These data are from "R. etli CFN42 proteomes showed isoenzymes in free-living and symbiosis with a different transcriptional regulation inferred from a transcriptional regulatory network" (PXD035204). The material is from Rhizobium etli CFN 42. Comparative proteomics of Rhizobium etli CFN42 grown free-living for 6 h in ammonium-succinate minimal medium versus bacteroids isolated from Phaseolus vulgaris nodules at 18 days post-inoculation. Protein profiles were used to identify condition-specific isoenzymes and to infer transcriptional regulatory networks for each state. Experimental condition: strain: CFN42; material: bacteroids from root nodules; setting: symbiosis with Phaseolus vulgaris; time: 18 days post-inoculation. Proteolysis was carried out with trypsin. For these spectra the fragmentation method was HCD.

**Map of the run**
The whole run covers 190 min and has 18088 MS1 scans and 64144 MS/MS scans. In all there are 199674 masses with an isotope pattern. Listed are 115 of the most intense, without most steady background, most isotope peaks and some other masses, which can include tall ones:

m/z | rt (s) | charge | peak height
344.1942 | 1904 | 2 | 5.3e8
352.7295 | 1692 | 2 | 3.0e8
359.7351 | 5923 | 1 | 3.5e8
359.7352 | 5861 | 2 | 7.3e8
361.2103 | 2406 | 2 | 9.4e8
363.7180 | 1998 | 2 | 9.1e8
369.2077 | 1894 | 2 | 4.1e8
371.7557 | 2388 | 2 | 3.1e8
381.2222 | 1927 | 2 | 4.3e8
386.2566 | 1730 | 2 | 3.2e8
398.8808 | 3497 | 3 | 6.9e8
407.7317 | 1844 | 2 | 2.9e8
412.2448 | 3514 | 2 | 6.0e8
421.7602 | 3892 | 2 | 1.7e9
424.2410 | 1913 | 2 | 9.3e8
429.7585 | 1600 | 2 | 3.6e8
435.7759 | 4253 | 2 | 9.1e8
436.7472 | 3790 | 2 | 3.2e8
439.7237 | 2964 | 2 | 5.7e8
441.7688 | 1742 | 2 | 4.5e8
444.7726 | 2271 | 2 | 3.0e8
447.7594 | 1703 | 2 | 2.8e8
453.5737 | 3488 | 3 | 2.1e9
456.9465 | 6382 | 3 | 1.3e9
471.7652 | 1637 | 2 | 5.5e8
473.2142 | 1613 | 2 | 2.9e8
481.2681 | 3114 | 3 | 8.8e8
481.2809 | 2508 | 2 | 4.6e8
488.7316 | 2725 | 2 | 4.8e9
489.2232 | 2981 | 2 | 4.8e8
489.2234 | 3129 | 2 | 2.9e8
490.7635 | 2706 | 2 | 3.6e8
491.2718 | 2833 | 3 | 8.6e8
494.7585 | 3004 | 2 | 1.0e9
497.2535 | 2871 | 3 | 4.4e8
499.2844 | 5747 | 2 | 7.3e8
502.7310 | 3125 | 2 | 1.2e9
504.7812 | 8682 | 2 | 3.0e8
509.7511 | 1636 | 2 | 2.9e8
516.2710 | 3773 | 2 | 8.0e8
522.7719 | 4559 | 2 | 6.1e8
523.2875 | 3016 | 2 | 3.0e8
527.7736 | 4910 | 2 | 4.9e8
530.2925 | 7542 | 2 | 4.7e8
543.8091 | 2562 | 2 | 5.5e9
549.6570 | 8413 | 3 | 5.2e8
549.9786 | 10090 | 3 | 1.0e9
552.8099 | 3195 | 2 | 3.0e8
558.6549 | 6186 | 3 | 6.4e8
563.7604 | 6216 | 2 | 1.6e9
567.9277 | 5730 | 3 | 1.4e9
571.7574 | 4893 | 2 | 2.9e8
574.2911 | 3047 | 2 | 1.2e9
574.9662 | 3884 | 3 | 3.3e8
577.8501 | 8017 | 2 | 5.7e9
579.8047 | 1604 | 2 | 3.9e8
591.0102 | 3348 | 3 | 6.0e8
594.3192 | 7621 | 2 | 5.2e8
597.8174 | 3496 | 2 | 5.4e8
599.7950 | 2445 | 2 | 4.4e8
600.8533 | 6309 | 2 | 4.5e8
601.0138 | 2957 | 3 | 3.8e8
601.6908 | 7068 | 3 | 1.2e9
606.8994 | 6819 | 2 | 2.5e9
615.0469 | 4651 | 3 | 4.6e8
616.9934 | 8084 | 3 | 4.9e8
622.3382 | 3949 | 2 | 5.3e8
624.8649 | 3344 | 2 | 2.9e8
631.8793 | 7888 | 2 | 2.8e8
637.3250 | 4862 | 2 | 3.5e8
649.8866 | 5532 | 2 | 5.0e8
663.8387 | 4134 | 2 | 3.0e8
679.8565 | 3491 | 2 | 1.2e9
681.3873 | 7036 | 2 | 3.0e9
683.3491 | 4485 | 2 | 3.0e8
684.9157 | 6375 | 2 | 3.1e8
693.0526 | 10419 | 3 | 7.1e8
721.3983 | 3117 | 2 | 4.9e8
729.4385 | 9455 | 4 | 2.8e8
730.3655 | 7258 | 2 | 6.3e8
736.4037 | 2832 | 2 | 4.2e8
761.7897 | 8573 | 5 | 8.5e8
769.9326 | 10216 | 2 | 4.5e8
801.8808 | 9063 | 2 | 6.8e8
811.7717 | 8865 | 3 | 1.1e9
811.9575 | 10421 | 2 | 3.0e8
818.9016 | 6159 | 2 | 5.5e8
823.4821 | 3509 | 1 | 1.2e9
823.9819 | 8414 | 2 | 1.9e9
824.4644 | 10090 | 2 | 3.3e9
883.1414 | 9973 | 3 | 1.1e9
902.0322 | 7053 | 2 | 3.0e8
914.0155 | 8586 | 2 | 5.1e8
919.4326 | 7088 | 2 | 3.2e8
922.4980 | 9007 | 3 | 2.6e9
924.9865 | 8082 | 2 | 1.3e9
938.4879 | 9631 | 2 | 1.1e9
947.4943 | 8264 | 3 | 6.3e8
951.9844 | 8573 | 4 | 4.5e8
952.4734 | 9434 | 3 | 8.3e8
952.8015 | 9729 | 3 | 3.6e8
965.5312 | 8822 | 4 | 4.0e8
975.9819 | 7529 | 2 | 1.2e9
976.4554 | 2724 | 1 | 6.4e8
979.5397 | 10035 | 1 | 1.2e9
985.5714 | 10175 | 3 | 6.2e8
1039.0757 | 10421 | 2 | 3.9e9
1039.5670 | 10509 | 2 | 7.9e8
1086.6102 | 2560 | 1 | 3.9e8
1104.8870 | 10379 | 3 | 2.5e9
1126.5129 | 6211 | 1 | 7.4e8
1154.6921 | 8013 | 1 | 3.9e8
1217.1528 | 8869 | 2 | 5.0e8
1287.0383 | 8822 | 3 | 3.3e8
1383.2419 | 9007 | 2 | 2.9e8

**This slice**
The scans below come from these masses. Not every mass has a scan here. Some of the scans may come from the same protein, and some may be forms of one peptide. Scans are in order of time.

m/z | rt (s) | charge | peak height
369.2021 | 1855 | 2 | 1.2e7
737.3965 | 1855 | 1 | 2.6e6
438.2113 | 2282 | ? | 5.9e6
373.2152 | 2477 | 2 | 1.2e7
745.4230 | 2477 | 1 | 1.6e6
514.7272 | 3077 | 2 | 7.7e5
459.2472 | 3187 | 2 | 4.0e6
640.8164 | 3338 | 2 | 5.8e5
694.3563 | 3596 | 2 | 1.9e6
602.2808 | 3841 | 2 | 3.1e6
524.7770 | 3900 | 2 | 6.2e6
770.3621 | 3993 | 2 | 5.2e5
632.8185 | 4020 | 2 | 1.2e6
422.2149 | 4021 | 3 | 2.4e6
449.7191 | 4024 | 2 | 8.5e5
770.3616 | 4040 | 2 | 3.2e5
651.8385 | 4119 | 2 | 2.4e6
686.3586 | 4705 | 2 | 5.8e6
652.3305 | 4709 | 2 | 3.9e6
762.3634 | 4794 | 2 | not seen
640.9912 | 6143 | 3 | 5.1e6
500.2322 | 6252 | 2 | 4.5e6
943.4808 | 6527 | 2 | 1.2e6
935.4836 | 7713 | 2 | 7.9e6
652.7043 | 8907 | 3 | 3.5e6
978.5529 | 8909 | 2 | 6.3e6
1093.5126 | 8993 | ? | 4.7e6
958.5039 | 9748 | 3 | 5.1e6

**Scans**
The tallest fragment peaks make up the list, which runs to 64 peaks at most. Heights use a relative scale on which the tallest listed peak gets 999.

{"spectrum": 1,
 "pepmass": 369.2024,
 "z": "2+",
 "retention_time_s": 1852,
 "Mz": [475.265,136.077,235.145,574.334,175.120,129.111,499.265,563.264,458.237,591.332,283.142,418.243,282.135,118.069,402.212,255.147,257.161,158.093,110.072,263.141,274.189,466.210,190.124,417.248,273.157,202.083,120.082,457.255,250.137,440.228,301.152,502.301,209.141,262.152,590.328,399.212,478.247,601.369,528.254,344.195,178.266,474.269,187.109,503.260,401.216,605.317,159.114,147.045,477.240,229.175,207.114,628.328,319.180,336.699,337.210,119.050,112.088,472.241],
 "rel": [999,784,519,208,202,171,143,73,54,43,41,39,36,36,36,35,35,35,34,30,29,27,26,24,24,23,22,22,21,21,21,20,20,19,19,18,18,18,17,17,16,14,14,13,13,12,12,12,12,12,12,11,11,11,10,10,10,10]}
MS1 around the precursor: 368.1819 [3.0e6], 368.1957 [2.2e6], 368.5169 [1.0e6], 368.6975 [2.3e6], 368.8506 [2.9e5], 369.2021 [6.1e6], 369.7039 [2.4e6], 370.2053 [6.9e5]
Matches:
1. YVGGSVR (99%)
Peak assignments: [(112.088, "immonium R-17"), (136.077, "immonium Y"), (158.093, "y1-17"), (159.114, "internal-SV-28"), (175.120, "y1"), (187.109, "internal-SV"), (202.083, "internal-GGS"), (235.145, "a2"), (257.161, "y2-17"), (263.141, "b2"), (274.189, "y2"), (301.152, "internal-VGGS"), (344.195, "y3-17"), (401.216, "y4-17"), (418.243, "y4"), (457.255, "y5-18"), (458.237, "y5-17"), (475.265, "y5"), (574.334, "y6")]

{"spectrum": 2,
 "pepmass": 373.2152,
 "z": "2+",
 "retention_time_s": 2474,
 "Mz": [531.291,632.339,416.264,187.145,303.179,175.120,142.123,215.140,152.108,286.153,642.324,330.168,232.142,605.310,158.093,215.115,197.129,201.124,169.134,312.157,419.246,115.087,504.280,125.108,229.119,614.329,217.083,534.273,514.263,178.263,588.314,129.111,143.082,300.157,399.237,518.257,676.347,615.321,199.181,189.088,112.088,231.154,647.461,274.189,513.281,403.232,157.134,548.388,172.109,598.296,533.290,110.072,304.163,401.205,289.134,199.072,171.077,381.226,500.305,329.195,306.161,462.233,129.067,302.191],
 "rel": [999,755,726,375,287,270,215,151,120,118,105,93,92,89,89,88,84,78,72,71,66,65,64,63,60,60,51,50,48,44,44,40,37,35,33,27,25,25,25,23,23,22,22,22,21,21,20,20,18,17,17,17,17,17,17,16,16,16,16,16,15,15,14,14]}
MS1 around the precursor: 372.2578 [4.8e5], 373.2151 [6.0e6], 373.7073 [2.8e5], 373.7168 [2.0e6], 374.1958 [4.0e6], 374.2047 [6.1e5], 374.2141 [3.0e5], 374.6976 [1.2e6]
Matches:
1. LTDLAGR (99%)
Peak assignments: [(112.088, "immonium R-17"), (129.067, "internal-AG"), (158.093, "y1-17"), (175.120, "y1"), (187.145, "a2"), (189.088, "internal-TD-28"), (197.129, "b2-18"), (199.072, "internal-TD-18"), (201.124, "internal-DL-28"), (215.115, "y2-17"), (215.140, "b2"), (217.083, "internal-TD"), (229.119, "internal-DL"), (232.142, "y2"), (286.153, "y3-17"), (300.157, "internal-DLA"), (303.179, "y3"), (312.157, "b3-18"), (330.168, "b3"), (399.237, "y4-17"), (401.205, "internal-TDLA"), (416.264, "y4"), (513.281, "y5-18"), (514.263, "y5-17"), (531.291, "y5"), (614.329, "y6-18"), (632.339, "y6")]

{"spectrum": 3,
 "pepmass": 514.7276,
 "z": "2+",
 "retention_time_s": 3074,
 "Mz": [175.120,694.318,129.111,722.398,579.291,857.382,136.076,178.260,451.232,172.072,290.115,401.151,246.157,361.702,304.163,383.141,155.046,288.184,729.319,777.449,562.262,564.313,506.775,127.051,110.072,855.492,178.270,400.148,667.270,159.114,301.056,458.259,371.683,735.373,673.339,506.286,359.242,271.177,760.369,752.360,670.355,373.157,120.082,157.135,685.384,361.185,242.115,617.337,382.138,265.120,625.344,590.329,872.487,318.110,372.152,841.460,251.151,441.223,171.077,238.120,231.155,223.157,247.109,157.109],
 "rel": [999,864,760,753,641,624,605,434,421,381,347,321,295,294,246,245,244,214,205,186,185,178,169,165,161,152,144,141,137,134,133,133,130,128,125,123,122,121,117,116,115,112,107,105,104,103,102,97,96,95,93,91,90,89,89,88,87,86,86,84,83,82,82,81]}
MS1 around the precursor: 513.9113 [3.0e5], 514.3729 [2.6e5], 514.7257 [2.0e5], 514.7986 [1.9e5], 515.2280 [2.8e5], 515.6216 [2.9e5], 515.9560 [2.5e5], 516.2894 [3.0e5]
Matches:
1. GNYDQFER (99%)
Peak assignments: [(120.082, "immonium F"), (136.076, "immonium Y"), (155.046, "b2-17"), (157.109, "y1-18"), (172.072, "b2"), (175.120, "y1"), (304.163, "y2"), (318.110, "b3-17"), (451.232, "y3"), (562.262, "y4-17"), (579.291, "y4"), (694.318, "y5"), (857.382, "y6")]

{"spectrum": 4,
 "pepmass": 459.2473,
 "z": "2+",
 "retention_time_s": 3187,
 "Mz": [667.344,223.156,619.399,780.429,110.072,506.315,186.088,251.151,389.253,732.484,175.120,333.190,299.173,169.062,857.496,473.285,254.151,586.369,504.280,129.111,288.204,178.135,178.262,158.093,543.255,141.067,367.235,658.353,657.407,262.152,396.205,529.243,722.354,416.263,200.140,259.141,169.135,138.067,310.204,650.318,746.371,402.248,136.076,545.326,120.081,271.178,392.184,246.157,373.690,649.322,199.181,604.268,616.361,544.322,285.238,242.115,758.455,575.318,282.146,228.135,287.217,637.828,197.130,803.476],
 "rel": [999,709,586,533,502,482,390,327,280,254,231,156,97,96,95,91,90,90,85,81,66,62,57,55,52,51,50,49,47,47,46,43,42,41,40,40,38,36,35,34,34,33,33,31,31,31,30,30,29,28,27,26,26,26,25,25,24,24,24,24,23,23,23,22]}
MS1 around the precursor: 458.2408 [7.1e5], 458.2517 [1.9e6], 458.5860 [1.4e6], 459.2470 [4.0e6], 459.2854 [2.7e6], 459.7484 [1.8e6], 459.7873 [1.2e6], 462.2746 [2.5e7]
Matches:
1. HIYDLTR (99%)
Peak assignments: [(110.072, "immonium H"), (136.076, "immonium Y"), (158.093, "y1-17"), (175.120, "y1"), (223.156, "a2"), (251.151, "b2"), (259.141, "y2-17"), (389.253, "y3"), (392.184, "internal-IYD"), (396.205, "b3-18"), (504.280, "y4"), (529.243, "b4"), (650.318, "y5-17"), (667.344, "y5"), (780.429, "y6")]

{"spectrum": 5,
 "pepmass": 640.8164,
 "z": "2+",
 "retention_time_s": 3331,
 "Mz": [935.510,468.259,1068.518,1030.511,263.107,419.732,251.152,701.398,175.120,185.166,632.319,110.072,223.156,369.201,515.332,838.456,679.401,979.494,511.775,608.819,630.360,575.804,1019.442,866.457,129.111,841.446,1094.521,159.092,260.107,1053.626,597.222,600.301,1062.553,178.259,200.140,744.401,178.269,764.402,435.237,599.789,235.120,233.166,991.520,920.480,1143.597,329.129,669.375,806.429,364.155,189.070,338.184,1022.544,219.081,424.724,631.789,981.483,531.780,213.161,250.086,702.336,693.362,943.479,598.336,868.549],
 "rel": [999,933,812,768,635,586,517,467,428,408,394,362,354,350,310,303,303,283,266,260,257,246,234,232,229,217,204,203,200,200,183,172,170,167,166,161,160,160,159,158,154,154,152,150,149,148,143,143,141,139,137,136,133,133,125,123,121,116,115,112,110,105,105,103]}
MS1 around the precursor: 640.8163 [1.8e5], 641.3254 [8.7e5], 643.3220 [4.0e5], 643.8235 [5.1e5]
Matches:
1. M(+15.99)AAANHAFYLR (90%)
Peak assignments: [(110.072, "immonium H"), (175.120, "y1"), (219.081, "b2"), (531.780, "y9(2+)"), (598.336, "y4"), (608.819, "precursor-64(2+)"), (669.375, "y5"), (806.429, "y6"), (920.480, "y7"), (991.520, "y8"), (1062.553, "y9")]

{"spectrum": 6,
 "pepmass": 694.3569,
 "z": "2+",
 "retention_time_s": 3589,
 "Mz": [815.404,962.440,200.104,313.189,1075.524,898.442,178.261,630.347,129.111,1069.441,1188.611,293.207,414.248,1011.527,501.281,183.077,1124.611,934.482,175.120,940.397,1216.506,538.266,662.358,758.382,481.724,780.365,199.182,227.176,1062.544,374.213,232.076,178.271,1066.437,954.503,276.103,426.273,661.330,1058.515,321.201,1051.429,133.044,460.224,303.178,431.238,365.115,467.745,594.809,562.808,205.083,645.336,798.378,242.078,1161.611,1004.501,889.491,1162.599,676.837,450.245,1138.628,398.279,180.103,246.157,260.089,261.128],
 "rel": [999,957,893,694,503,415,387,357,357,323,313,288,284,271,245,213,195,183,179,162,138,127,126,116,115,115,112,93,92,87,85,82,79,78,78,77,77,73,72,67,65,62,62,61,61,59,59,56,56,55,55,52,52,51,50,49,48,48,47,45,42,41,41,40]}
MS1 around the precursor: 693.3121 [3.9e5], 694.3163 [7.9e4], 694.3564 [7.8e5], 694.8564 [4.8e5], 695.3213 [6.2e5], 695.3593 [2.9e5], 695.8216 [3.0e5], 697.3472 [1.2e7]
Matches:
1. AQLLM(+15.99)GQESPAAR (99%)
Peak assignments: [(175.120, "y1"), (183.077, "b2-17"), (199.182, "internal-LL-28"), (200.104, "b2"), (227.176, "internal-LL"), (246.157, "y2"), (261.128, "internal-LM(+15.99)"), (313.189, "b3"), (374.213, "internal-LLM(+15.99)"), (398.279, "a4"), (414.248, "y4"), (426.273, "b4"), (481.724, "y9(2+)"), (501.281, "y5"), (538.266, "y10(2+)"), (562.808, "y11-64(2+)"), (594.809, "y11(2+)"), (662.358, "precursor-64(2+)"), (798.378, "y8-17"), (815.404, "y8"), (898.442, "y9-64"), (962.440, "y9"), (1011.527, "y10-64"), (1075.524, "y10"), (1124.611, "y11-64"), (1188.611, "y11")]

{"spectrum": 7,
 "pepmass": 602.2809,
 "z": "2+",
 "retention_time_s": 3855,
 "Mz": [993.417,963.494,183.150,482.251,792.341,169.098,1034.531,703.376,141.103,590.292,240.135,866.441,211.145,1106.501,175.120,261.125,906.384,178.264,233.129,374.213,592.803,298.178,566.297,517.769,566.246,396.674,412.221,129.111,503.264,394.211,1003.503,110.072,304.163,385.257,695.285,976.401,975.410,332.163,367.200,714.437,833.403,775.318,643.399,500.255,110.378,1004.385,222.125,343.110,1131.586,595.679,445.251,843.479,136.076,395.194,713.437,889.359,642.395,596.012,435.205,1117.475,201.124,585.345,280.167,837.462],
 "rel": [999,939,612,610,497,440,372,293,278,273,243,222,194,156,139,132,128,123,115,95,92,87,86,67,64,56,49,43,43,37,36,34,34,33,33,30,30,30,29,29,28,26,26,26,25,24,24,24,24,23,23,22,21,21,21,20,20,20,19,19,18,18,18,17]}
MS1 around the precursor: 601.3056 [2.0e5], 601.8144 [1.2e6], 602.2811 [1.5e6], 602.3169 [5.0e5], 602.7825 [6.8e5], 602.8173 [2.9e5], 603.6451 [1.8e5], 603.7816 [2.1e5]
Matches:
1. PISNPEMMER (99%)
Peak assignments: [(175.120, "y1"), (183.150, "a2"), (211.145, "b2"), (280.167, "b3-18"), (298.178, "b3"), (304.163, "y2"), (394.211, "b4-18"), (395.194, "b4-17"), (396.674, "y6(2+)"), (412.221, "b4"), (435.205, "y3"), (566.246, "y4"), (695.285, "y5"), (775.318, "y6-17"), (792.341, "y6"), (889.359, "y7-17"), (906.384, "y7"), (975.410, "y8-18"), (993.417, "y8"), (1106.501, "y9")]

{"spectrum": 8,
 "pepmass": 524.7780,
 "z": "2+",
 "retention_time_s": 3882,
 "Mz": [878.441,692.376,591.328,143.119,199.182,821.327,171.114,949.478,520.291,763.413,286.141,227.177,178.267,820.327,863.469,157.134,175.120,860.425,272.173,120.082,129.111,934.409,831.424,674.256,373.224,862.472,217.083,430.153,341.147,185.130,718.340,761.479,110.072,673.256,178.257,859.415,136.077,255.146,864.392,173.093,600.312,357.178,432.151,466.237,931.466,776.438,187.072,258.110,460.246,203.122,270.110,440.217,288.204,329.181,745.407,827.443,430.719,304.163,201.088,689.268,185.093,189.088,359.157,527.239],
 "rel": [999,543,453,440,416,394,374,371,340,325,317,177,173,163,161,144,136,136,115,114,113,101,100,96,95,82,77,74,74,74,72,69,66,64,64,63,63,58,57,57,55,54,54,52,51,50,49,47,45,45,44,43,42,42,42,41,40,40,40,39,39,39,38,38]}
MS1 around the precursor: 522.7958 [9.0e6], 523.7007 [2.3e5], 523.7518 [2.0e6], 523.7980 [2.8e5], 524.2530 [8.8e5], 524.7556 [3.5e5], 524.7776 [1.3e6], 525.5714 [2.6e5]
Matches:
1. VADATAFTPR (99%)
Peak assignments: [(120.082, "immonium F"), (143.119, "a2"), (171.114, "b2"), (173.093, "internal-AT"), (175.120, "y1"), (187.072, "internal-AD"), (255.146, "y2-17"), (258.110, "internal-ADA"), (272.173, "y2"), (286.141, "b3"), (329.181, "a4"), (357.178, "b4"), (359.157, "internal-ADAT"), (373.224, "y3"), (430.719, "y8-18(2+)"), (440.217, "b5-18"), (466.237, "y9-18(2+)"), (520.291, "y4"), (591.328, "y5"), (692.376, "y6"), (745.407, "y7-18"), (763.413, "y7"), (860.425, "y8-18"), (878.441, "y8"), (931.466, "y9-18"), (949.478, "y9")]

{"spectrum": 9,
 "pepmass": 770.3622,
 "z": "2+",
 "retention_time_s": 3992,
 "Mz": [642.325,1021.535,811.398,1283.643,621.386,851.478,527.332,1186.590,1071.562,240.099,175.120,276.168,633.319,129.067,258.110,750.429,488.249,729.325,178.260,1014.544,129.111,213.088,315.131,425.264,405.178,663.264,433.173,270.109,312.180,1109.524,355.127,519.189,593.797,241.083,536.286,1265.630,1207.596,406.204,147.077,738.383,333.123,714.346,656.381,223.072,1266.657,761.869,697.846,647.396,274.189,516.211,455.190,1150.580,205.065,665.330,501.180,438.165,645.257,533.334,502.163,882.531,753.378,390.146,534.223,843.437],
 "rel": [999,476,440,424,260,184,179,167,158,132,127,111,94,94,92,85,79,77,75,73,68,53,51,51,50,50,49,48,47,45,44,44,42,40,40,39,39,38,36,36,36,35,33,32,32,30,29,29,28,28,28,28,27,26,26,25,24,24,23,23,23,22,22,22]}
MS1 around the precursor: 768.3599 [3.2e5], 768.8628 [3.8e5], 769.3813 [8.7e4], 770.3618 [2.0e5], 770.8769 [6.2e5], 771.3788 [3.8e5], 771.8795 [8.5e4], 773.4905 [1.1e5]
Matches:
1. GM(+15.99)QGEPLPPEPDTR (99%)
Peak assignments: [(175.120, "y1"), (205.065, "b2"), (276.168, "y2"), (315.131, "internal-QGE"), (333.123, "b3"), (390.146, "b4"), (406.204, "y7(2+)"), (455.190, "b5-64"), (488.249, "y4"), (501.180, "b5-18"), (502.163, "b5-17"), (519.189, "b5"), (665.330, "b7-64"), (714.346, "y6"), (729.325, "b7"), (811.398, "y7"), (1021.535, "y9"), (1150.580, "y10"), (1207.596, "y11")]

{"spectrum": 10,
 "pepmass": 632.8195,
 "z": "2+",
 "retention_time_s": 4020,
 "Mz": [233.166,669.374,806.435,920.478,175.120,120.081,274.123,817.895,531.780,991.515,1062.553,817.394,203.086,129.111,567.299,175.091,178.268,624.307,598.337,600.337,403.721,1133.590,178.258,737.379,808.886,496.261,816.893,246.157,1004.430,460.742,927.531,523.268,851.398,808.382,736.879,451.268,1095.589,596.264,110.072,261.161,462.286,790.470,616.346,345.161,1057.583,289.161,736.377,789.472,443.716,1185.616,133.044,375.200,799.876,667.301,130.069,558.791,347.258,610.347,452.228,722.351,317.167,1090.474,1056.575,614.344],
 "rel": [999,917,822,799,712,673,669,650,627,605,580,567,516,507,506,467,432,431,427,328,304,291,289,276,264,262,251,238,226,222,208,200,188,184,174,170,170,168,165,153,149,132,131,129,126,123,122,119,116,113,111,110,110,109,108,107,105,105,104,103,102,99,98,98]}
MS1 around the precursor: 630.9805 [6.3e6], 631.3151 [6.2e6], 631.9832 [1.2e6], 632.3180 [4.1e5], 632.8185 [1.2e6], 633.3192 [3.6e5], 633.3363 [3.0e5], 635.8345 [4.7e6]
Compared with scan 5, the neutral mass is about 15.99 Da lighter. The peaks in common include that scan's y1, y4, y5, y6, y7, y8, y9 and y9(2+). Shifted by that mass: that scan's b2 to 203.086.
Matches:
1. MAAANHAFYLR (99%)
Peak assignments: [(110.072, "immonium H"), (120.081, "immonium F"), (175.091, "a2"), (175.120, "y1"), (203.086, "b2"), (274.123, "b3"), (317.167, "a4"), (345.161, "b4"), (403.721, "y6(2+)"), (451.268, "y3"), (452.228, "y7-17(2+)"), (460.742, "y7(2+)"), (496.261, "y8(2+)"), (523.268, "y9-17(2+)"), (531.780, "y9(2+)"), (558.791, "y10-17(2+)"), (567.299, "y10(2+)"), (596.264, "b6"), (598.337, "y4"), (624.307, "precursor-17(2+)"), (667.301, "b7"), (669.374, "y5"), (806.435, "y6"), (920.478, "y7"), (991.515, "y8"), (1062.553, "y9"), (1133.590, "y10")]

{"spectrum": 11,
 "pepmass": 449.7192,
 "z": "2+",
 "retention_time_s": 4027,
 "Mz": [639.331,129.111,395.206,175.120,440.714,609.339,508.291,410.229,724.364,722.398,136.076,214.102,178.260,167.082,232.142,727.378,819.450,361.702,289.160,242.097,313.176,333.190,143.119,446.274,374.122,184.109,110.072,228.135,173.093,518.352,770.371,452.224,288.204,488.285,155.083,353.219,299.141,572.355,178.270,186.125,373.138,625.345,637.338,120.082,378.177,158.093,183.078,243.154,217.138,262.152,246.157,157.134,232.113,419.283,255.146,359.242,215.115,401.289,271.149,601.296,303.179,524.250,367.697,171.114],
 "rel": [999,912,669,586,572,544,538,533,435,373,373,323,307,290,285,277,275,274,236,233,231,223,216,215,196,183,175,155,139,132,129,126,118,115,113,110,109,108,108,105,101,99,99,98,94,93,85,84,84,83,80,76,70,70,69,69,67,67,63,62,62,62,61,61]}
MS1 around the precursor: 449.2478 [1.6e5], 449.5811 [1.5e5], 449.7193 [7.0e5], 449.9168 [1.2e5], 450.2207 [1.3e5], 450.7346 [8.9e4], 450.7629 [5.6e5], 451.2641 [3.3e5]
Matches:
1. QMMLYGR (99%)
Peak assignments: [(136.076, "immonium Y"), (158.093, "y1-17"), (175.120, "y1"), (215.115, "y2-17"), (232.113, "a2"), (232.142, "y2"), (242.097, "b2-18"), (373.138, "b3-18"), (374.122, "b3-17"), (378.177, "y3-17"), (395.206, "y3"), (440.714, "precursor-18(2+)"), (508.291, "y4"), (639.331, "y5"), (770.371, "y6")]

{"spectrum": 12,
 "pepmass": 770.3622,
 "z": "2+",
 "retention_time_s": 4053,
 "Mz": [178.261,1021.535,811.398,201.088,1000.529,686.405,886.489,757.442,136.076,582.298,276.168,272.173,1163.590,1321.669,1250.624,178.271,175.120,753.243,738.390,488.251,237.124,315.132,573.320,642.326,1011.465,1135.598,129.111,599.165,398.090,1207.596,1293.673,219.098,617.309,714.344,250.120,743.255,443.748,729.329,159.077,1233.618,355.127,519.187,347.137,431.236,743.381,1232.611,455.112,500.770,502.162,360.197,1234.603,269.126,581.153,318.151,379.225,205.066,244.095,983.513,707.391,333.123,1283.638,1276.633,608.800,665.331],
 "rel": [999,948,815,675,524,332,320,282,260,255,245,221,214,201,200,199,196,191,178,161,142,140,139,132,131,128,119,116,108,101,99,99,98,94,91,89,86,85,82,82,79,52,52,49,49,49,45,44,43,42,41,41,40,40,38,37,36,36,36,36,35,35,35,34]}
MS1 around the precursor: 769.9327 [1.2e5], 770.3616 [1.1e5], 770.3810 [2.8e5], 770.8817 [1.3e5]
The same precursor as scan 9. The peaks in common include scan 9's b7, y1, y2, y4, y6, y7, y9 and y11.
Matches:
1. GM(+15.99)QGEPLPPEPDTR (99%)
Peak assignments: [(175.120, "y1"), (205.066, "b2"), (269.126, "b3-64"), (276.168, "y2"), (315.132, "internal-QGE"), (333.123, "b3"), (488.251, "y4"), (502.162, "b5-17"), (519.187, "b5"), (665.331, "b7-64"), (714.344, "y6"), (729.329, "b7"), (811.398, "y7"), (1021.535, "y9"), (1207.596, "y11")]

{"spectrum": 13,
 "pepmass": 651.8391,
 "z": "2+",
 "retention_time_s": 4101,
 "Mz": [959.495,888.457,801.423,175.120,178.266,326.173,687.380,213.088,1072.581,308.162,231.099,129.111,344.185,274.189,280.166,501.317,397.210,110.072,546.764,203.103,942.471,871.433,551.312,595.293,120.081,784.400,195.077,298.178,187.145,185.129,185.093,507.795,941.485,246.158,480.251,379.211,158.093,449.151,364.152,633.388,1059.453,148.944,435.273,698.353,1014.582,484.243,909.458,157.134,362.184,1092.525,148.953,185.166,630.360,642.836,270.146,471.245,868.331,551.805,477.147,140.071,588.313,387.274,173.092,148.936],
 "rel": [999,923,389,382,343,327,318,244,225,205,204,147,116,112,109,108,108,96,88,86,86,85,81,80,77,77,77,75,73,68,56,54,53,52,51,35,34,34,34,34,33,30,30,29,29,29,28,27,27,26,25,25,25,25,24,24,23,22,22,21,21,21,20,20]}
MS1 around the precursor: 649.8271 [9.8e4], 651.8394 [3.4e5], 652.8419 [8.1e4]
Matches:
1. ETIASNGENLVR (99%)
Peak assignments: [(157.134, "internal-IA-28"), (158.093, "y1-17"), (175.120, "y1"), (185.129, "internal-IA"), (203.103, "a2"), (213.088, "b2-18"), (231.099, "b2"), (274.189, "y2"), (326.173, "b3-18"), (344.185, "b3"), (387.274, "y3"), (397.210, "b4-18"), (471.245, "y9-18(2+)"), (480.251, "y9(2+)"), (484.243, "b5-18"), (501.317, "y4"), (630.360, "y5"), (642.836, "precursor-18(2+)"), (687.380, "y6"), (784.400, "y7-17"), (801.423, "y7"), (871.433, "y8-17"), (888.457, "y8"), (941.485, "y9-18"), (942.471, "y9-17"), (959.495, "y9"), (1072.581, "y10")]

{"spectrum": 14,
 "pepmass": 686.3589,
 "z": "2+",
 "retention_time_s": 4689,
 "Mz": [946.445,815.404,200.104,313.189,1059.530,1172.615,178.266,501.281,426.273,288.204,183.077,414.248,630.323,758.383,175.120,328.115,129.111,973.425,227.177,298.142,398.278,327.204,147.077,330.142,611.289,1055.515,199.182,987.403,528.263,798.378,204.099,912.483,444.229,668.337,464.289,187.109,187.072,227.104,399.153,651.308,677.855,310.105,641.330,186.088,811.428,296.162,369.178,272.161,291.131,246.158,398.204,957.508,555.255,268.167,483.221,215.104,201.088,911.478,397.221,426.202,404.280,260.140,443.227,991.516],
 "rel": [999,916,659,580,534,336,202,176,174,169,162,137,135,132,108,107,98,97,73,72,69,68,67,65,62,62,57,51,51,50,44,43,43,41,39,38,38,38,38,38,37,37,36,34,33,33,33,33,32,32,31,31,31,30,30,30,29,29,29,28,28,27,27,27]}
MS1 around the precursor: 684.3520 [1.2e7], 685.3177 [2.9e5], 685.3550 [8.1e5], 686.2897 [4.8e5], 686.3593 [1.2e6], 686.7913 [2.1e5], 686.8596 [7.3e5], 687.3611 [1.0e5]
Against scan 6, the neutral mass is about 16.00 Da lighter. Recurring here: scan 6's b2, b3, b4, y1, y2, y4, y5 and y8. Shifted by that mass: scan 6's y9 to 946.445, y10 to 1059.530, y11 to 1172.615.
Matches:
1. AQLLMGQESPAAR (99%)
Peak assignments: [(175.120, "y1"), (183.077, "b2-17"), (186.088, "internal-GQ"), (199.182, "internal-LL-28"), (200.104, "b2"), (227.177, "internal-LL"), (246.158, "y2"), (296.162, "b3-17"), (313.189, "b3"), (397.221, "y4-17"), (398.278, "a4"), (414.248, "y4"), (426.273, "b4"), (501.281, "y5"), (630.323, "y6"), (758.383, "y7"), (798.378, "y8-17"), (815.404, "y8"), (946.445, "y9"), (1055.515, "b10"), (1059.530, "y10"), (1172.615, "y11")]

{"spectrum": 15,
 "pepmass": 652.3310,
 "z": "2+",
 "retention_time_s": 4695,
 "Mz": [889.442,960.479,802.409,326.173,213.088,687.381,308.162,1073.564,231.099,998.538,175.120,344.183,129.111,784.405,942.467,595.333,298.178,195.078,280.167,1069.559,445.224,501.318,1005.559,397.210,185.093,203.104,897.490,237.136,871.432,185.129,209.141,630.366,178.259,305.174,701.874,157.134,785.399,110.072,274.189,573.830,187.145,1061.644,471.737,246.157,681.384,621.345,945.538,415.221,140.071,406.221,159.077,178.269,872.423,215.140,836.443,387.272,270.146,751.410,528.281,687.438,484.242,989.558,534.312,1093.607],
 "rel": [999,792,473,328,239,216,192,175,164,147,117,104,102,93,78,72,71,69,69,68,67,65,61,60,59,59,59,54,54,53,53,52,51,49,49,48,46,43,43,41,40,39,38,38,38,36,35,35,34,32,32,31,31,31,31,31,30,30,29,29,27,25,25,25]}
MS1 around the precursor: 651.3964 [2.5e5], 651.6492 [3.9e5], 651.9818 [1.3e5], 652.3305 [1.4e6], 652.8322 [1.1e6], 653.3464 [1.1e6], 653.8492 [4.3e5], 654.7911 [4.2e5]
Compared with scan 13, this peptide measures about 0.98 Da heavier. Shared peaks include scan 13's b2, b3, y1, y2, y3, y4, y5 and y6. Shifted by that mass: scan 13's y7 to 802.409, y8 to 889.442, y9 to 960.479, y10 to 1073.564.
Matches:
1. ETIASN(+0.98)GENLVR (99%)
Peak assignments: [(157.134, "internal-IA-28"), (159.077, "internal-AS"), (175.120, "y1"), (185.129, "internal-IA"), (187.145, "internal-TI-28"), (203.104, "a2"), (213.088, "b2-18"), (215.140, "internal-TI"), (231.099, "b2"), (274.189, "y2"), (326.173, "b3-18"), (344.183, "b3"), (387.272, "y3"), (397.210, "b4-18"), (415.221, "b4"), (445.224, "y8(2+)"), (471.737, "y9-18(2+)"), (484.242, "b5-18"), (501.318, "y4"), (528.281, "y10-18(2+)"), (630.366, "y5"), (687.381, "y6"), (784.405, "y7-18"), (802.409, "y7"), (871.432, "y8-18"), (872.423, "y8-17"), (889.442, "y8"), (942.467, "y9-18"), (960.479, "y9"), (1073.564, "y10")]

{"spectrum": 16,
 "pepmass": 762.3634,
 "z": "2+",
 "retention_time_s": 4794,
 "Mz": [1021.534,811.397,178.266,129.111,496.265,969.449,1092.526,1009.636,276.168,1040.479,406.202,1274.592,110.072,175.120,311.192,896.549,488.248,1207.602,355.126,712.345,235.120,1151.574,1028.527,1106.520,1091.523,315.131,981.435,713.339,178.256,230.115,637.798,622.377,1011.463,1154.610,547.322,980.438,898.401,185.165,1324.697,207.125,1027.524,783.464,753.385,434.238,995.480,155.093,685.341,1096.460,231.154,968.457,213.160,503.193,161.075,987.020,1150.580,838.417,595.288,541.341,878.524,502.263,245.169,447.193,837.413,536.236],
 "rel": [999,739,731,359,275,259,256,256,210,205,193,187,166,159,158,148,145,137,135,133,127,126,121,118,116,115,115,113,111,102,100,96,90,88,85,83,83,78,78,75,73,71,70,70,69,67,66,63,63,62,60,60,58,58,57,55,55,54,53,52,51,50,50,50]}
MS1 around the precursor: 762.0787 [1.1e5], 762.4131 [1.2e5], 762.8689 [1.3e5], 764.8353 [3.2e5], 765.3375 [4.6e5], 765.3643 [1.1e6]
Relative to scan 9, this peptide measures about 16.00 Da lighter. Recurring here: scan 9's y1, y2, y4, y7, y7(2+), y9, y10 and y11. Moved by the same mass: that scan's b5 to 503.193, b7 to 713.339.
Matches:
1. GMQGEPLPPEPDTR (99%)
Peak assignments: [(161.075, "a2"), (175.120, "y1"), (276.168, "y2"), (315.131, "internal-QGE"), (406.202, "y7(2+)"), (488.248, "y4"), (502.263, "y9-18(2+)"), (503.193, "b5"), (536.236, "internal-PPEPD"), (685.341, "a7"), (713.339, "b7"), (811.397, "y7"), (1021.534, "y9"), (1150.580, "y10"), (1207.602, "y11")]

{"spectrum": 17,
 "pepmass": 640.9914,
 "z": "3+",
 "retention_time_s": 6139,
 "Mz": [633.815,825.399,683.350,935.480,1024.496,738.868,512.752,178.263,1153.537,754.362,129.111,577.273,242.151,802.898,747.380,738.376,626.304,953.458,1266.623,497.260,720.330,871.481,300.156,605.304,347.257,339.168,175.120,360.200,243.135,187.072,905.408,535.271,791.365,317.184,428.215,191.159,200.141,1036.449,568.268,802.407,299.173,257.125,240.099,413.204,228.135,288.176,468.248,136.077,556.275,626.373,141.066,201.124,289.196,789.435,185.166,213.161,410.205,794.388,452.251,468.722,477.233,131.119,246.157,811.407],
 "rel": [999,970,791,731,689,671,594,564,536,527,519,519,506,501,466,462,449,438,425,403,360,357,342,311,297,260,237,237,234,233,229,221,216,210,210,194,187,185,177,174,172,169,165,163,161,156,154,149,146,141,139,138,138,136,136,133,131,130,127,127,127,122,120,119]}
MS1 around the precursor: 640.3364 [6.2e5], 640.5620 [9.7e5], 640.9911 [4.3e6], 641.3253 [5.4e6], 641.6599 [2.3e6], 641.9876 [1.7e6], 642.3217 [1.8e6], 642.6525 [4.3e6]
Matches:
1. ADLQQVLEAQAQEHNAR (99%)
Peak assignments: [(175.120, "y1"), (185.166, "internal-VL-28"), (187.072, "b2"), (200.141, "internal-QV-28"), (213.161, "internal-VL"), (228.135, "internal-QV"), (242.151, "internal-LQ"), (243.135, "internal-LE"), (246.157, "y2"), (257.125, "internal-QQ"), (300.156, "b3"), (360.200, "y3"), (410.205, "b4-18"), (413.204, "y7(2+)"), (428.215, "b4"), (468.722, "y8-17(2+)"), (477.233, "y8(2+)"), (497.260, "y4"), (512.752, "y9(2+)"), (556.275, "b5"), (568.268, "y10-18(2+)"), (577.273, "y10(2+)"), (626.304, "y5"), (633.815, "y11(2+)"), (683.350, "y12(2+)"), (738.376, "y13-18(2+)"), (738.868, "y13-17(2+)"), (747.380, "y13(2+)"), (754.362, "y6"), (802.407, "y14-18(2+)"), (802.898, "y14-17(2+)"), (811.407, "y14(2+)"), (825.399, "y7"), (953.458, "y8"), (1024.496, "y9"), (1153.537, "y10"), (1266.623, "y11")]

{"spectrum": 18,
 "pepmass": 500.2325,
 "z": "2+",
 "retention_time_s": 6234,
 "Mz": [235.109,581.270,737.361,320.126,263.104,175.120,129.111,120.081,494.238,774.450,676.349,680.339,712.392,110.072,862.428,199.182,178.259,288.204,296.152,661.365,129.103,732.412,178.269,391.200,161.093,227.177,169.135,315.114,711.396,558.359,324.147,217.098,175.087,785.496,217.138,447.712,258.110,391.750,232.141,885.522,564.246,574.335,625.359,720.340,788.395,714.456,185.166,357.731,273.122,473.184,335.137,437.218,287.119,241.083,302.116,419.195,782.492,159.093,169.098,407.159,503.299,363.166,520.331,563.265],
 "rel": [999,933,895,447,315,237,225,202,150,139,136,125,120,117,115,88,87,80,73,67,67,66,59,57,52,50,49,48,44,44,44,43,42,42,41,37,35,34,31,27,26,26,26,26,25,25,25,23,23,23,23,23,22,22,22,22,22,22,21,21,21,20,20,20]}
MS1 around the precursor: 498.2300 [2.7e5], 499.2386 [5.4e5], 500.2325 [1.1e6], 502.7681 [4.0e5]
Matches:
1. DFGVSGFDR (95%)
Peak assignments: [(120.081, "immonium F"), (175.120, "y1"), (235.109, "a2"), (263.104, "b2"), (273.122, "y2-17"), (302.116, "b3-18"), (320.126, "b3"), (391.200, "a4"), (407.159, "internal-SGFD"), (419.195, "b4"), (437.218, "y3"), (494.238, "y4"), (563.265, "y5-18"), (564.246, "y5-17"), (581.270, "y5"), (680.339, "y6"), (720.340, "y7-17"), (737.361, "y7")]

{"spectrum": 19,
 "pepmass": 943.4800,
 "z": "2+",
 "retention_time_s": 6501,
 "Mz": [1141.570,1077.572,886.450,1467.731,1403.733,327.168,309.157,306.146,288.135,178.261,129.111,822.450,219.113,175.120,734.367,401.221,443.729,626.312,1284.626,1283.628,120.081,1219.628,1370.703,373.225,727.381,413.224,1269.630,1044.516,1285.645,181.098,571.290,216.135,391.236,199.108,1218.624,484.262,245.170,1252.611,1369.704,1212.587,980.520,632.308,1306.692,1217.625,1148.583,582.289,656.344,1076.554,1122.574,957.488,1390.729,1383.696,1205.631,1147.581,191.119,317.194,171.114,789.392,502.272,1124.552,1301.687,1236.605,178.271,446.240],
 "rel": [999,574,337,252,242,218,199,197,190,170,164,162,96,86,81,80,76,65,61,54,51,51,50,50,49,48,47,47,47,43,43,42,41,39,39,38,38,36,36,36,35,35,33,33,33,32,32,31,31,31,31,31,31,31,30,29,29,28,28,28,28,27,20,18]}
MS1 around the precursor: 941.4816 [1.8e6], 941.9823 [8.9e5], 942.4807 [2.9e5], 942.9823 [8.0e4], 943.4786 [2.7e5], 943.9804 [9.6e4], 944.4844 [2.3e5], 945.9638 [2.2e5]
Matches:
1. FASLPTQPSAPPVM(+15.99)EAAR (99%)
Peak assignments: [(120.081, "immonium F"), (171.114, "internal-PT-28"), (175.120, "y1"), (181.098, "internal-PT-18"), (191.119, "a2"), (199.108, "internal-PT"), (219.113, "b2"), (288.135, "b3-18"), (306.146, "b3"), (309.157, "internal-PTQ-18"), (317.194, "y3"), (327.168, "internal-PTQ"), (401.221, "b4-18"), (446.240, "y4"), (571.290, "y11(2+)"), (582.289, "internal-PTQPSA"), (626.312, "y12-18(2+)"), (727.381, "b7-18"), (734.367, "y14(2+)"), (789.392, "y7"), (822.450, "y8-64"), (886.450, "y8"), (957.488, "y9"), (980.520, "y10-64"), (1044.516, "y10"), (1077.572, "y11-64"), (1124.552, "y11-17"), (1141.570, "y11"), (1205.631, "y12-64"), (1252.611, "y12-17"), (1269.630, "y12"), (1403.733, "y14-64"), (1467.731, "y14")]

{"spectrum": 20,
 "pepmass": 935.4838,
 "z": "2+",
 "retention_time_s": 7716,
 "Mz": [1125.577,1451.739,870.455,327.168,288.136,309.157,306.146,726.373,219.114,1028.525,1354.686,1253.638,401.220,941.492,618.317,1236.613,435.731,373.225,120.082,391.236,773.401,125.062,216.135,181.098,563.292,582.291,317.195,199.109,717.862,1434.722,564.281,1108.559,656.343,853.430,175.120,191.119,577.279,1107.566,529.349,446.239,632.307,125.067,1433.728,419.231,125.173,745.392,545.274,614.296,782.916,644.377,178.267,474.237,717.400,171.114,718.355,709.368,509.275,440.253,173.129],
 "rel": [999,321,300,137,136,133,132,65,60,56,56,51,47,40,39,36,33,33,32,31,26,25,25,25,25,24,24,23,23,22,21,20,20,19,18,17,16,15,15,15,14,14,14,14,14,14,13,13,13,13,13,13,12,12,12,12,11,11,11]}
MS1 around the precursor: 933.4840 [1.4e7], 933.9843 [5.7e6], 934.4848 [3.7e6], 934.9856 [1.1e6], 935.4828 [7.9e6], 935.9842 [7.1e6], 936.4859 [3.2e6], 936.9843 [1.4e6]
Compared with scan 19, the neutral mass is about 15.99 Da lighter. Recurring here: that scan's b2, b3, y1, y3 and y4. Shifted by that mass: that scan's y7 to 773.401, y8 to 870.455, y9 to 941.492, y10 to 1028.525, y11 to 1125.577.
Matches:
1. FASLPTQPSAPPVMEAAR (99%)
Peak assignments: [(120.082, "immonium F"), (171.114, "internal-PT-28"), (175.120, "y1"), (181.098, "internal-PT-18"), (191.119, "a2"), (199.109, "internal-PT"), (219.114, "b2"), (288.136, "b3-18"), (306.146, "b3"), (309.157, "internal-PTQ-18"), (317.195, "y3"), (327.168, "internal-PTQ"), (391.236, "a4"), (401.220, "b4-18"), (419.231, "b4"), (440.253, "internal-LPTQ"), (446.239, "y4"), (563.292, "y11(2+)"), (577.279, "y5"), (582.291, "internal-PTQPSA"), (618.317, "y12-18(2+)"), (717.400, "a7"), (717.862, "y14-17(2+)"), (726.373, "y14(2+)"), (745.392, "b7"), (773.401, "y7"), (782.916, "y15(2+)"), (853.430, "y8-17"), (870.455, "y8"), (941.492, "y9"), (1028.525, "y10"), (1107.566, "y11-18"), (1108.559, "y11-17"), (1125.577, "y11"), (1236.613, "y12-17"), (1253.638, "y12"), (1354.686, "y13"), (1433.728, "y14-18"), (1434.722, "y14-17"), (1451.739, "y14")]

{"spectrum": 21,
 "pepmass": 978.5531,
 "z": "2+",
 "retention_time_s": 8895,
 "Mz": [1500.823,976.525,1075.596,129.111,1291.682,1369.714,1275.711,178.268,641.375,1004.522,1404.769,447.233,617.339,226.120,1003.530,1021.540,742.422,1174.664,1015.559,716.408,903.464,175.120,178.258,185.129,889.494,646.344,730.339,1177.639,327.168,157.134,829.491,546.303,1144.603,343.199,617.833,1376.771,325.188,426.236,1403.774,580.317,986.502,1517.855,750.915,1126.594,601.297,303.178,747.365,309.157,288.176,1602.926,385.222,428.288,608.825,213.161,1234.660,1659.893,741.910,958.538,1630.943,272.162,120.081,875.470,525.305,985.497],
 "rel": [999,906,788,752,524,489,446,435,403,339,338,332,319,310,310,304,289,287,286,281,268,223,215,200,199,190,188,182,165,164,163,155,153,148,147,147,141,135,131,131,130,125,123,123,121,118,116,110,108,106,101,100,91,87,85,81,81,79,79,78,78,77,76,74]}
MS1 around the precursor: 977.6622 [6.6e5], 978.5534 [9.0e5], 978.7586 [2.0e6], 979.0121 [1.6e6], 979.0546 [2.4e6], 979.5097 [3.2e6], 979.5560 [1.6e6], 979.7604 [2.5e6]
Matches:
1. AILGTPQTVVSFTPQQIR (99%)
Peak assignments: [(120.081, "immonium F"), (157.134, "a2"), (175.120, "y1"), (185.129, "b2"), (272.162, "internal-LGT"), (309.157, "internal-TPQ-18"), (327.168, "internal-TPQ"), (426.236, "internal-PQTV"), (525.305, "internal-PQTVV"), (641.375, "y5"), (741.910, "y13-18(2+)"), (742.422, "y6"), (750.915, "y13(2+)"), (889.494, "y7"), (976.525, "y8"), (1075.596, "y9"), (1174.664, "y10"), (1275.711, "y11"), (1403.774, "y12"), (1500.823, "y13")]

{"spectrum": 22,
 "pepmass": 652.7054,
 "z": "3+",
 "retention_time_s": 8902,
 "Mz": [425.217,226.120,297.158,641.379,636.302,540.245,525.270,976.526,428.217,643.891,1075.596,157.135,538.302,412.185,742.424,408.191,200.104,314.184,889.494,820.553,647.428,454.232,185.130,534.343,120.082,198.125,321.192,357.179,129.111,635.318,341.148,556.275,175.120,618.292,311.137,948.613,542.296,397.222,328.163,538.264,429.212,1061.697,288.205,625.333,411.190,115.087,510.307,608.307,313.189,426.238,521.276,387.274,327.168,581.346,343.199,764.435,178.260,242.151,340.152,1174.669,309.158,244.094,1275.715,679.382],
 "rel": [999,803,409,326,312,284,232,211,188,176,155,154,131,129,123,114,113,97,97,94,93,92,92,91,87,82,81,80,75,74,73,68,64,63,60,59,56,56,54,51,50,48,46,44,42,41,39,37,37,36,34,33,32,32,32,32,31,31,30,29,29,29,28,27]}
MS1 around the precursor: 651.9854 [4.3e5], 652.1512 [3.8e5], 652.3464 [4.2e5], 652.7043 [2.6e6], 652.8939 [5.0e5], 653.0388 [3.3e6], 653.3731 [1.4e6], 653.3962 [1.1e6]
Same neutral mass as scan 21, in a different charge state and at about the same time. Shared peaks include scan 21's y1, y5, y6, y7, y8, y9, y10 and y11.
Matches:
1. AILGTPQTVVSFTPQQIR (99%)
Peak assignments: [(120.082, "immonium F"), (157.135, "a2"), (175.120, "y1"), (185.130, "b2"), (288.205, "y2"), (309.158, "internal-TPQ-18"), (321.192, "y5(2+)"), (327.168, "internal-TPQ"), (426.238, "internal-PQTV"), (428.217, "internal-TPQT"), (538.302, "y9(2+)"), (641.379, "y5"), (742.424, "y6"), (764.435, "b8-18"), (889.494, "y7"), (976.526, "y8"), (1075.596, "y9"), (1174.669, "y10"), (1275.715, "y11")]

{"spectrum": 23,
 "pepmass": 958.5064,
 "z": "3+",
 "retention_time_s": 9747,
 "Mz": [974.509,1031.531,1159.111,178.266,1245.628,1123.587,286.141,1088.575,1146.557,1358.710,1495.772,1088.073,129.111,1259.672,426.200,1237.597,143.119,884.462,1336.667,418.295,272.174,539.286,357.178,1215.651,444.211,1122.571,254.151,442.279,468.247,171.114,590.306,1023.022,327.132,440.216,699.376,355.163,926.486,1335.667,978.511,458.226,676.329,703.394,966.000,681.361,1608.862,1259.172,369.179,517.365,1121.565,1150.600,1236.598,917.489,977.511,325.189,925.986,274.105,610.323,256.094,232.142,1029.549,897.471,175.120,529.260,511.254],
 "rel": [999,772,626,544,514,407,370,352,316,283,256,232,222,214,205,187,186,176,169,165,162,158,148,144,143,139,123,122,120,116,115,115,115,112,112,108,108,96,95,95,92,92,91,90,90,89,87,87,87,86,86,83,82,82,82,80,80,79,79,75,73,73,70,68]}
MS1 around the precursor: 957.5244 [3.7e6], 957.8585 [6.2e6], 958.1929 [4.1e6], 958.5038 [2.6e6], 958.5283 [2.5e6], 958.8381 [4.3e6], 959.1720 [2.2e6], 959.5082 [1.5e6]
Matches:
1. AVDASIAALNPGGQLHIVDFGQQEGLPR (99%)
Peak assignments: [(143.119, "a2"), (171.114, "b2"), (175.120, "y1"), (256.094, "internal-DAS-18"), (272.174, "y2"), (274.105, "internal-DAS"), (286.141, "b3"), (325.189, "internal-LNP"), (357.178, "b4"), (426.200, "b5-18"), (442.279, "y4"), (444.211, "b5"), (539.286, "b6-18"), (590.306, "internal-PGGQLH"), (610.323, "b7-18"), (681.361, "b8-18"), (699.376, "b8"), (884.462, "y8"), (897.471, "y16(2+)"), (925.986, "y17(2+)"), (926.486, "y17(2+) 13C"), (966.000, "y18-17(2+)"), (974.509, "y18(2+)"), (1023.022, "y19-17(2+)"), (1031.531, "y9"), (1088.073, "b22(2+)"), (1088.575, "b22(2+) 13C"), (1123.587, "y21(2+)"), (1146.557, "y10"), (1150.600, "y22-17(2+)"), (1159.111, "y22(2+)"), (1215.651, "y23(2+)"), (1245.628, "y11"), (1259.172, "y24(2+)"), (1259.672, "y24(2+) 13C"), (1358.710, "y12"), (1495.772, "y13"), (1608.862, "y14")]

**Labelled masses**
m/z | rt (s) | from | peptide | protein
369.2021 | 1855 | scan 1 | YVGGSVR | Probable processing protease protein (Q2KBJ7)
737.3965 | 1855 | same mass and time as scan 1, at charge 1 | YVGGSVR | Probable processing protease protein (Q2KBJ7)
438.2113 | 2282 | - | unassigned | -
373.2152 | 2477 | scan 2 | LTDLAGR | Probable processing protease protein (Q2KBJ7)
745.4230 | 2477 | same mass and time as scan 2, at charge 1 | LTDLAGR | Probable processing protease protein (Q2KBJ7)
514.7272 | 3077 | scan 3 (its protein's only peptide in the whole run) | GNYDQFER | ABC transporter, ATP-binding protein (Q2KA65) (rests on one peptide)
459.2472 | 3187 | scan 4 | HIYDLTR | Probable SAM-dependent methyltransferase protein (Q2K6A1)
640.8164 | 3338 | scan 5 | M(+15.99)AAANHAFYLR | phaC
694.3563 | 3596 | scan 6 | AQLLM(+15.99)GQESPAAR | Probable processing protease protein (Q2KBJ7)
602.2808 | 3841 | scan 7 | PISNPEMMER | Probable processing protease protein (Q2KBJ7)
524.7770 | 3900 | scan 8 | VADATAFTPR | Probable SAM-dependent methyltransferase protein (Q2K6A1)
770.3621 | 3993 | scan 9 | GM(+15.99)QGEPLPPEPDTR | phaC
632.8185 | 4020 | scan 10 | MAAANHAFYLR | phaC
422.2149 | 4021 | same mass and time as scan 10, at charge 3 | MAAANHAFYLR | phaC
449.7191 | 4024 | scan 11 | QMMLYGR | Probable processing protease protein (Q2KBJ7)
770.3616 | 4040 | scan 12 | GM(+15.99)QGEPLPPEPDTR | phaC
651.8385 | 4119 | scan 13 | ETIASNGENLVR | phaC
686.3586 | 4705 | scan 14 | AQLLMGQESPAAR | Probable processing protease protein (Q2KBJ7)
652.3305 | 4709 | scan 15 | ETIASN(+0.98)GENLVR | phaC
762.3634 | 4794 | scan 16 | GMQGEPLPPEPDTR | phaC
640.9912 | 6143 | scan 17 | ADLQQVLEAQAQEHNAR | Probable SAM-dependent methyltransferase protein (Q2K6A1)
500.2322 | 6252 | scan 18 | DFGVSGFDR | Probable SAM-dependent methyltransferase protein (Q2K6A1)
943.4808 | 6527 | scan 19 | FASLPTQPSAPPVM(+15.99)EAAR | Probable processing protease protein (Q2KBJ7)
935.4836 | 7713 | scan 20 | FASLPTQPSAPPVMEAAR | Probable processing protease protein (Q2KBJ7)
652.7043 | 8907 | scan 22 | AILGTPQTVVSFTPQQIR | Probable processing protease protein (Q2KBJ7)
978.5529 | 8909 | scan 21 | AILGTPQTVVSFTPQQIR | Probable processing protease protein (Q2KBJ7)
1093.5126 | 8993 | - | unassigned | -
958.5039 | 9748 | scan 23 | AVDASIAALNPGGQLHIVDFGQQEGLPR | Probable SAM-dependent methyltransferase protein (Q2K6A1)

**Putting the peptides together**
- Scans 1, 2, 6, 7, 11, 14, 19, 20, 21 and 22: 7 peptides of Probable processing protease protein (RHE_CH00978, Q2KBJ7). These scans cover residues 156-173, 206-230, 342-354, 361-377 and 386-392 of its 431 residues.
- Scans 4, 8, 17, 18 and 23: 5 peptides of Probable SAM-dependent methyltransferase protein (RHE_CH02867, Q2K6A1). These scans cover residues 28-34, 107-125, 141-168 and 187-203 of its 224 residues.
- Scans 5, 9, 10, 12, 13, 15 and 16: 3 peptides of Poly(3-hydroxyalkanoate) polymerase subunit PhaC (phaC, Q52728). These scans cover residues 133-146, 220-231 and 481-491 of its 636 residues.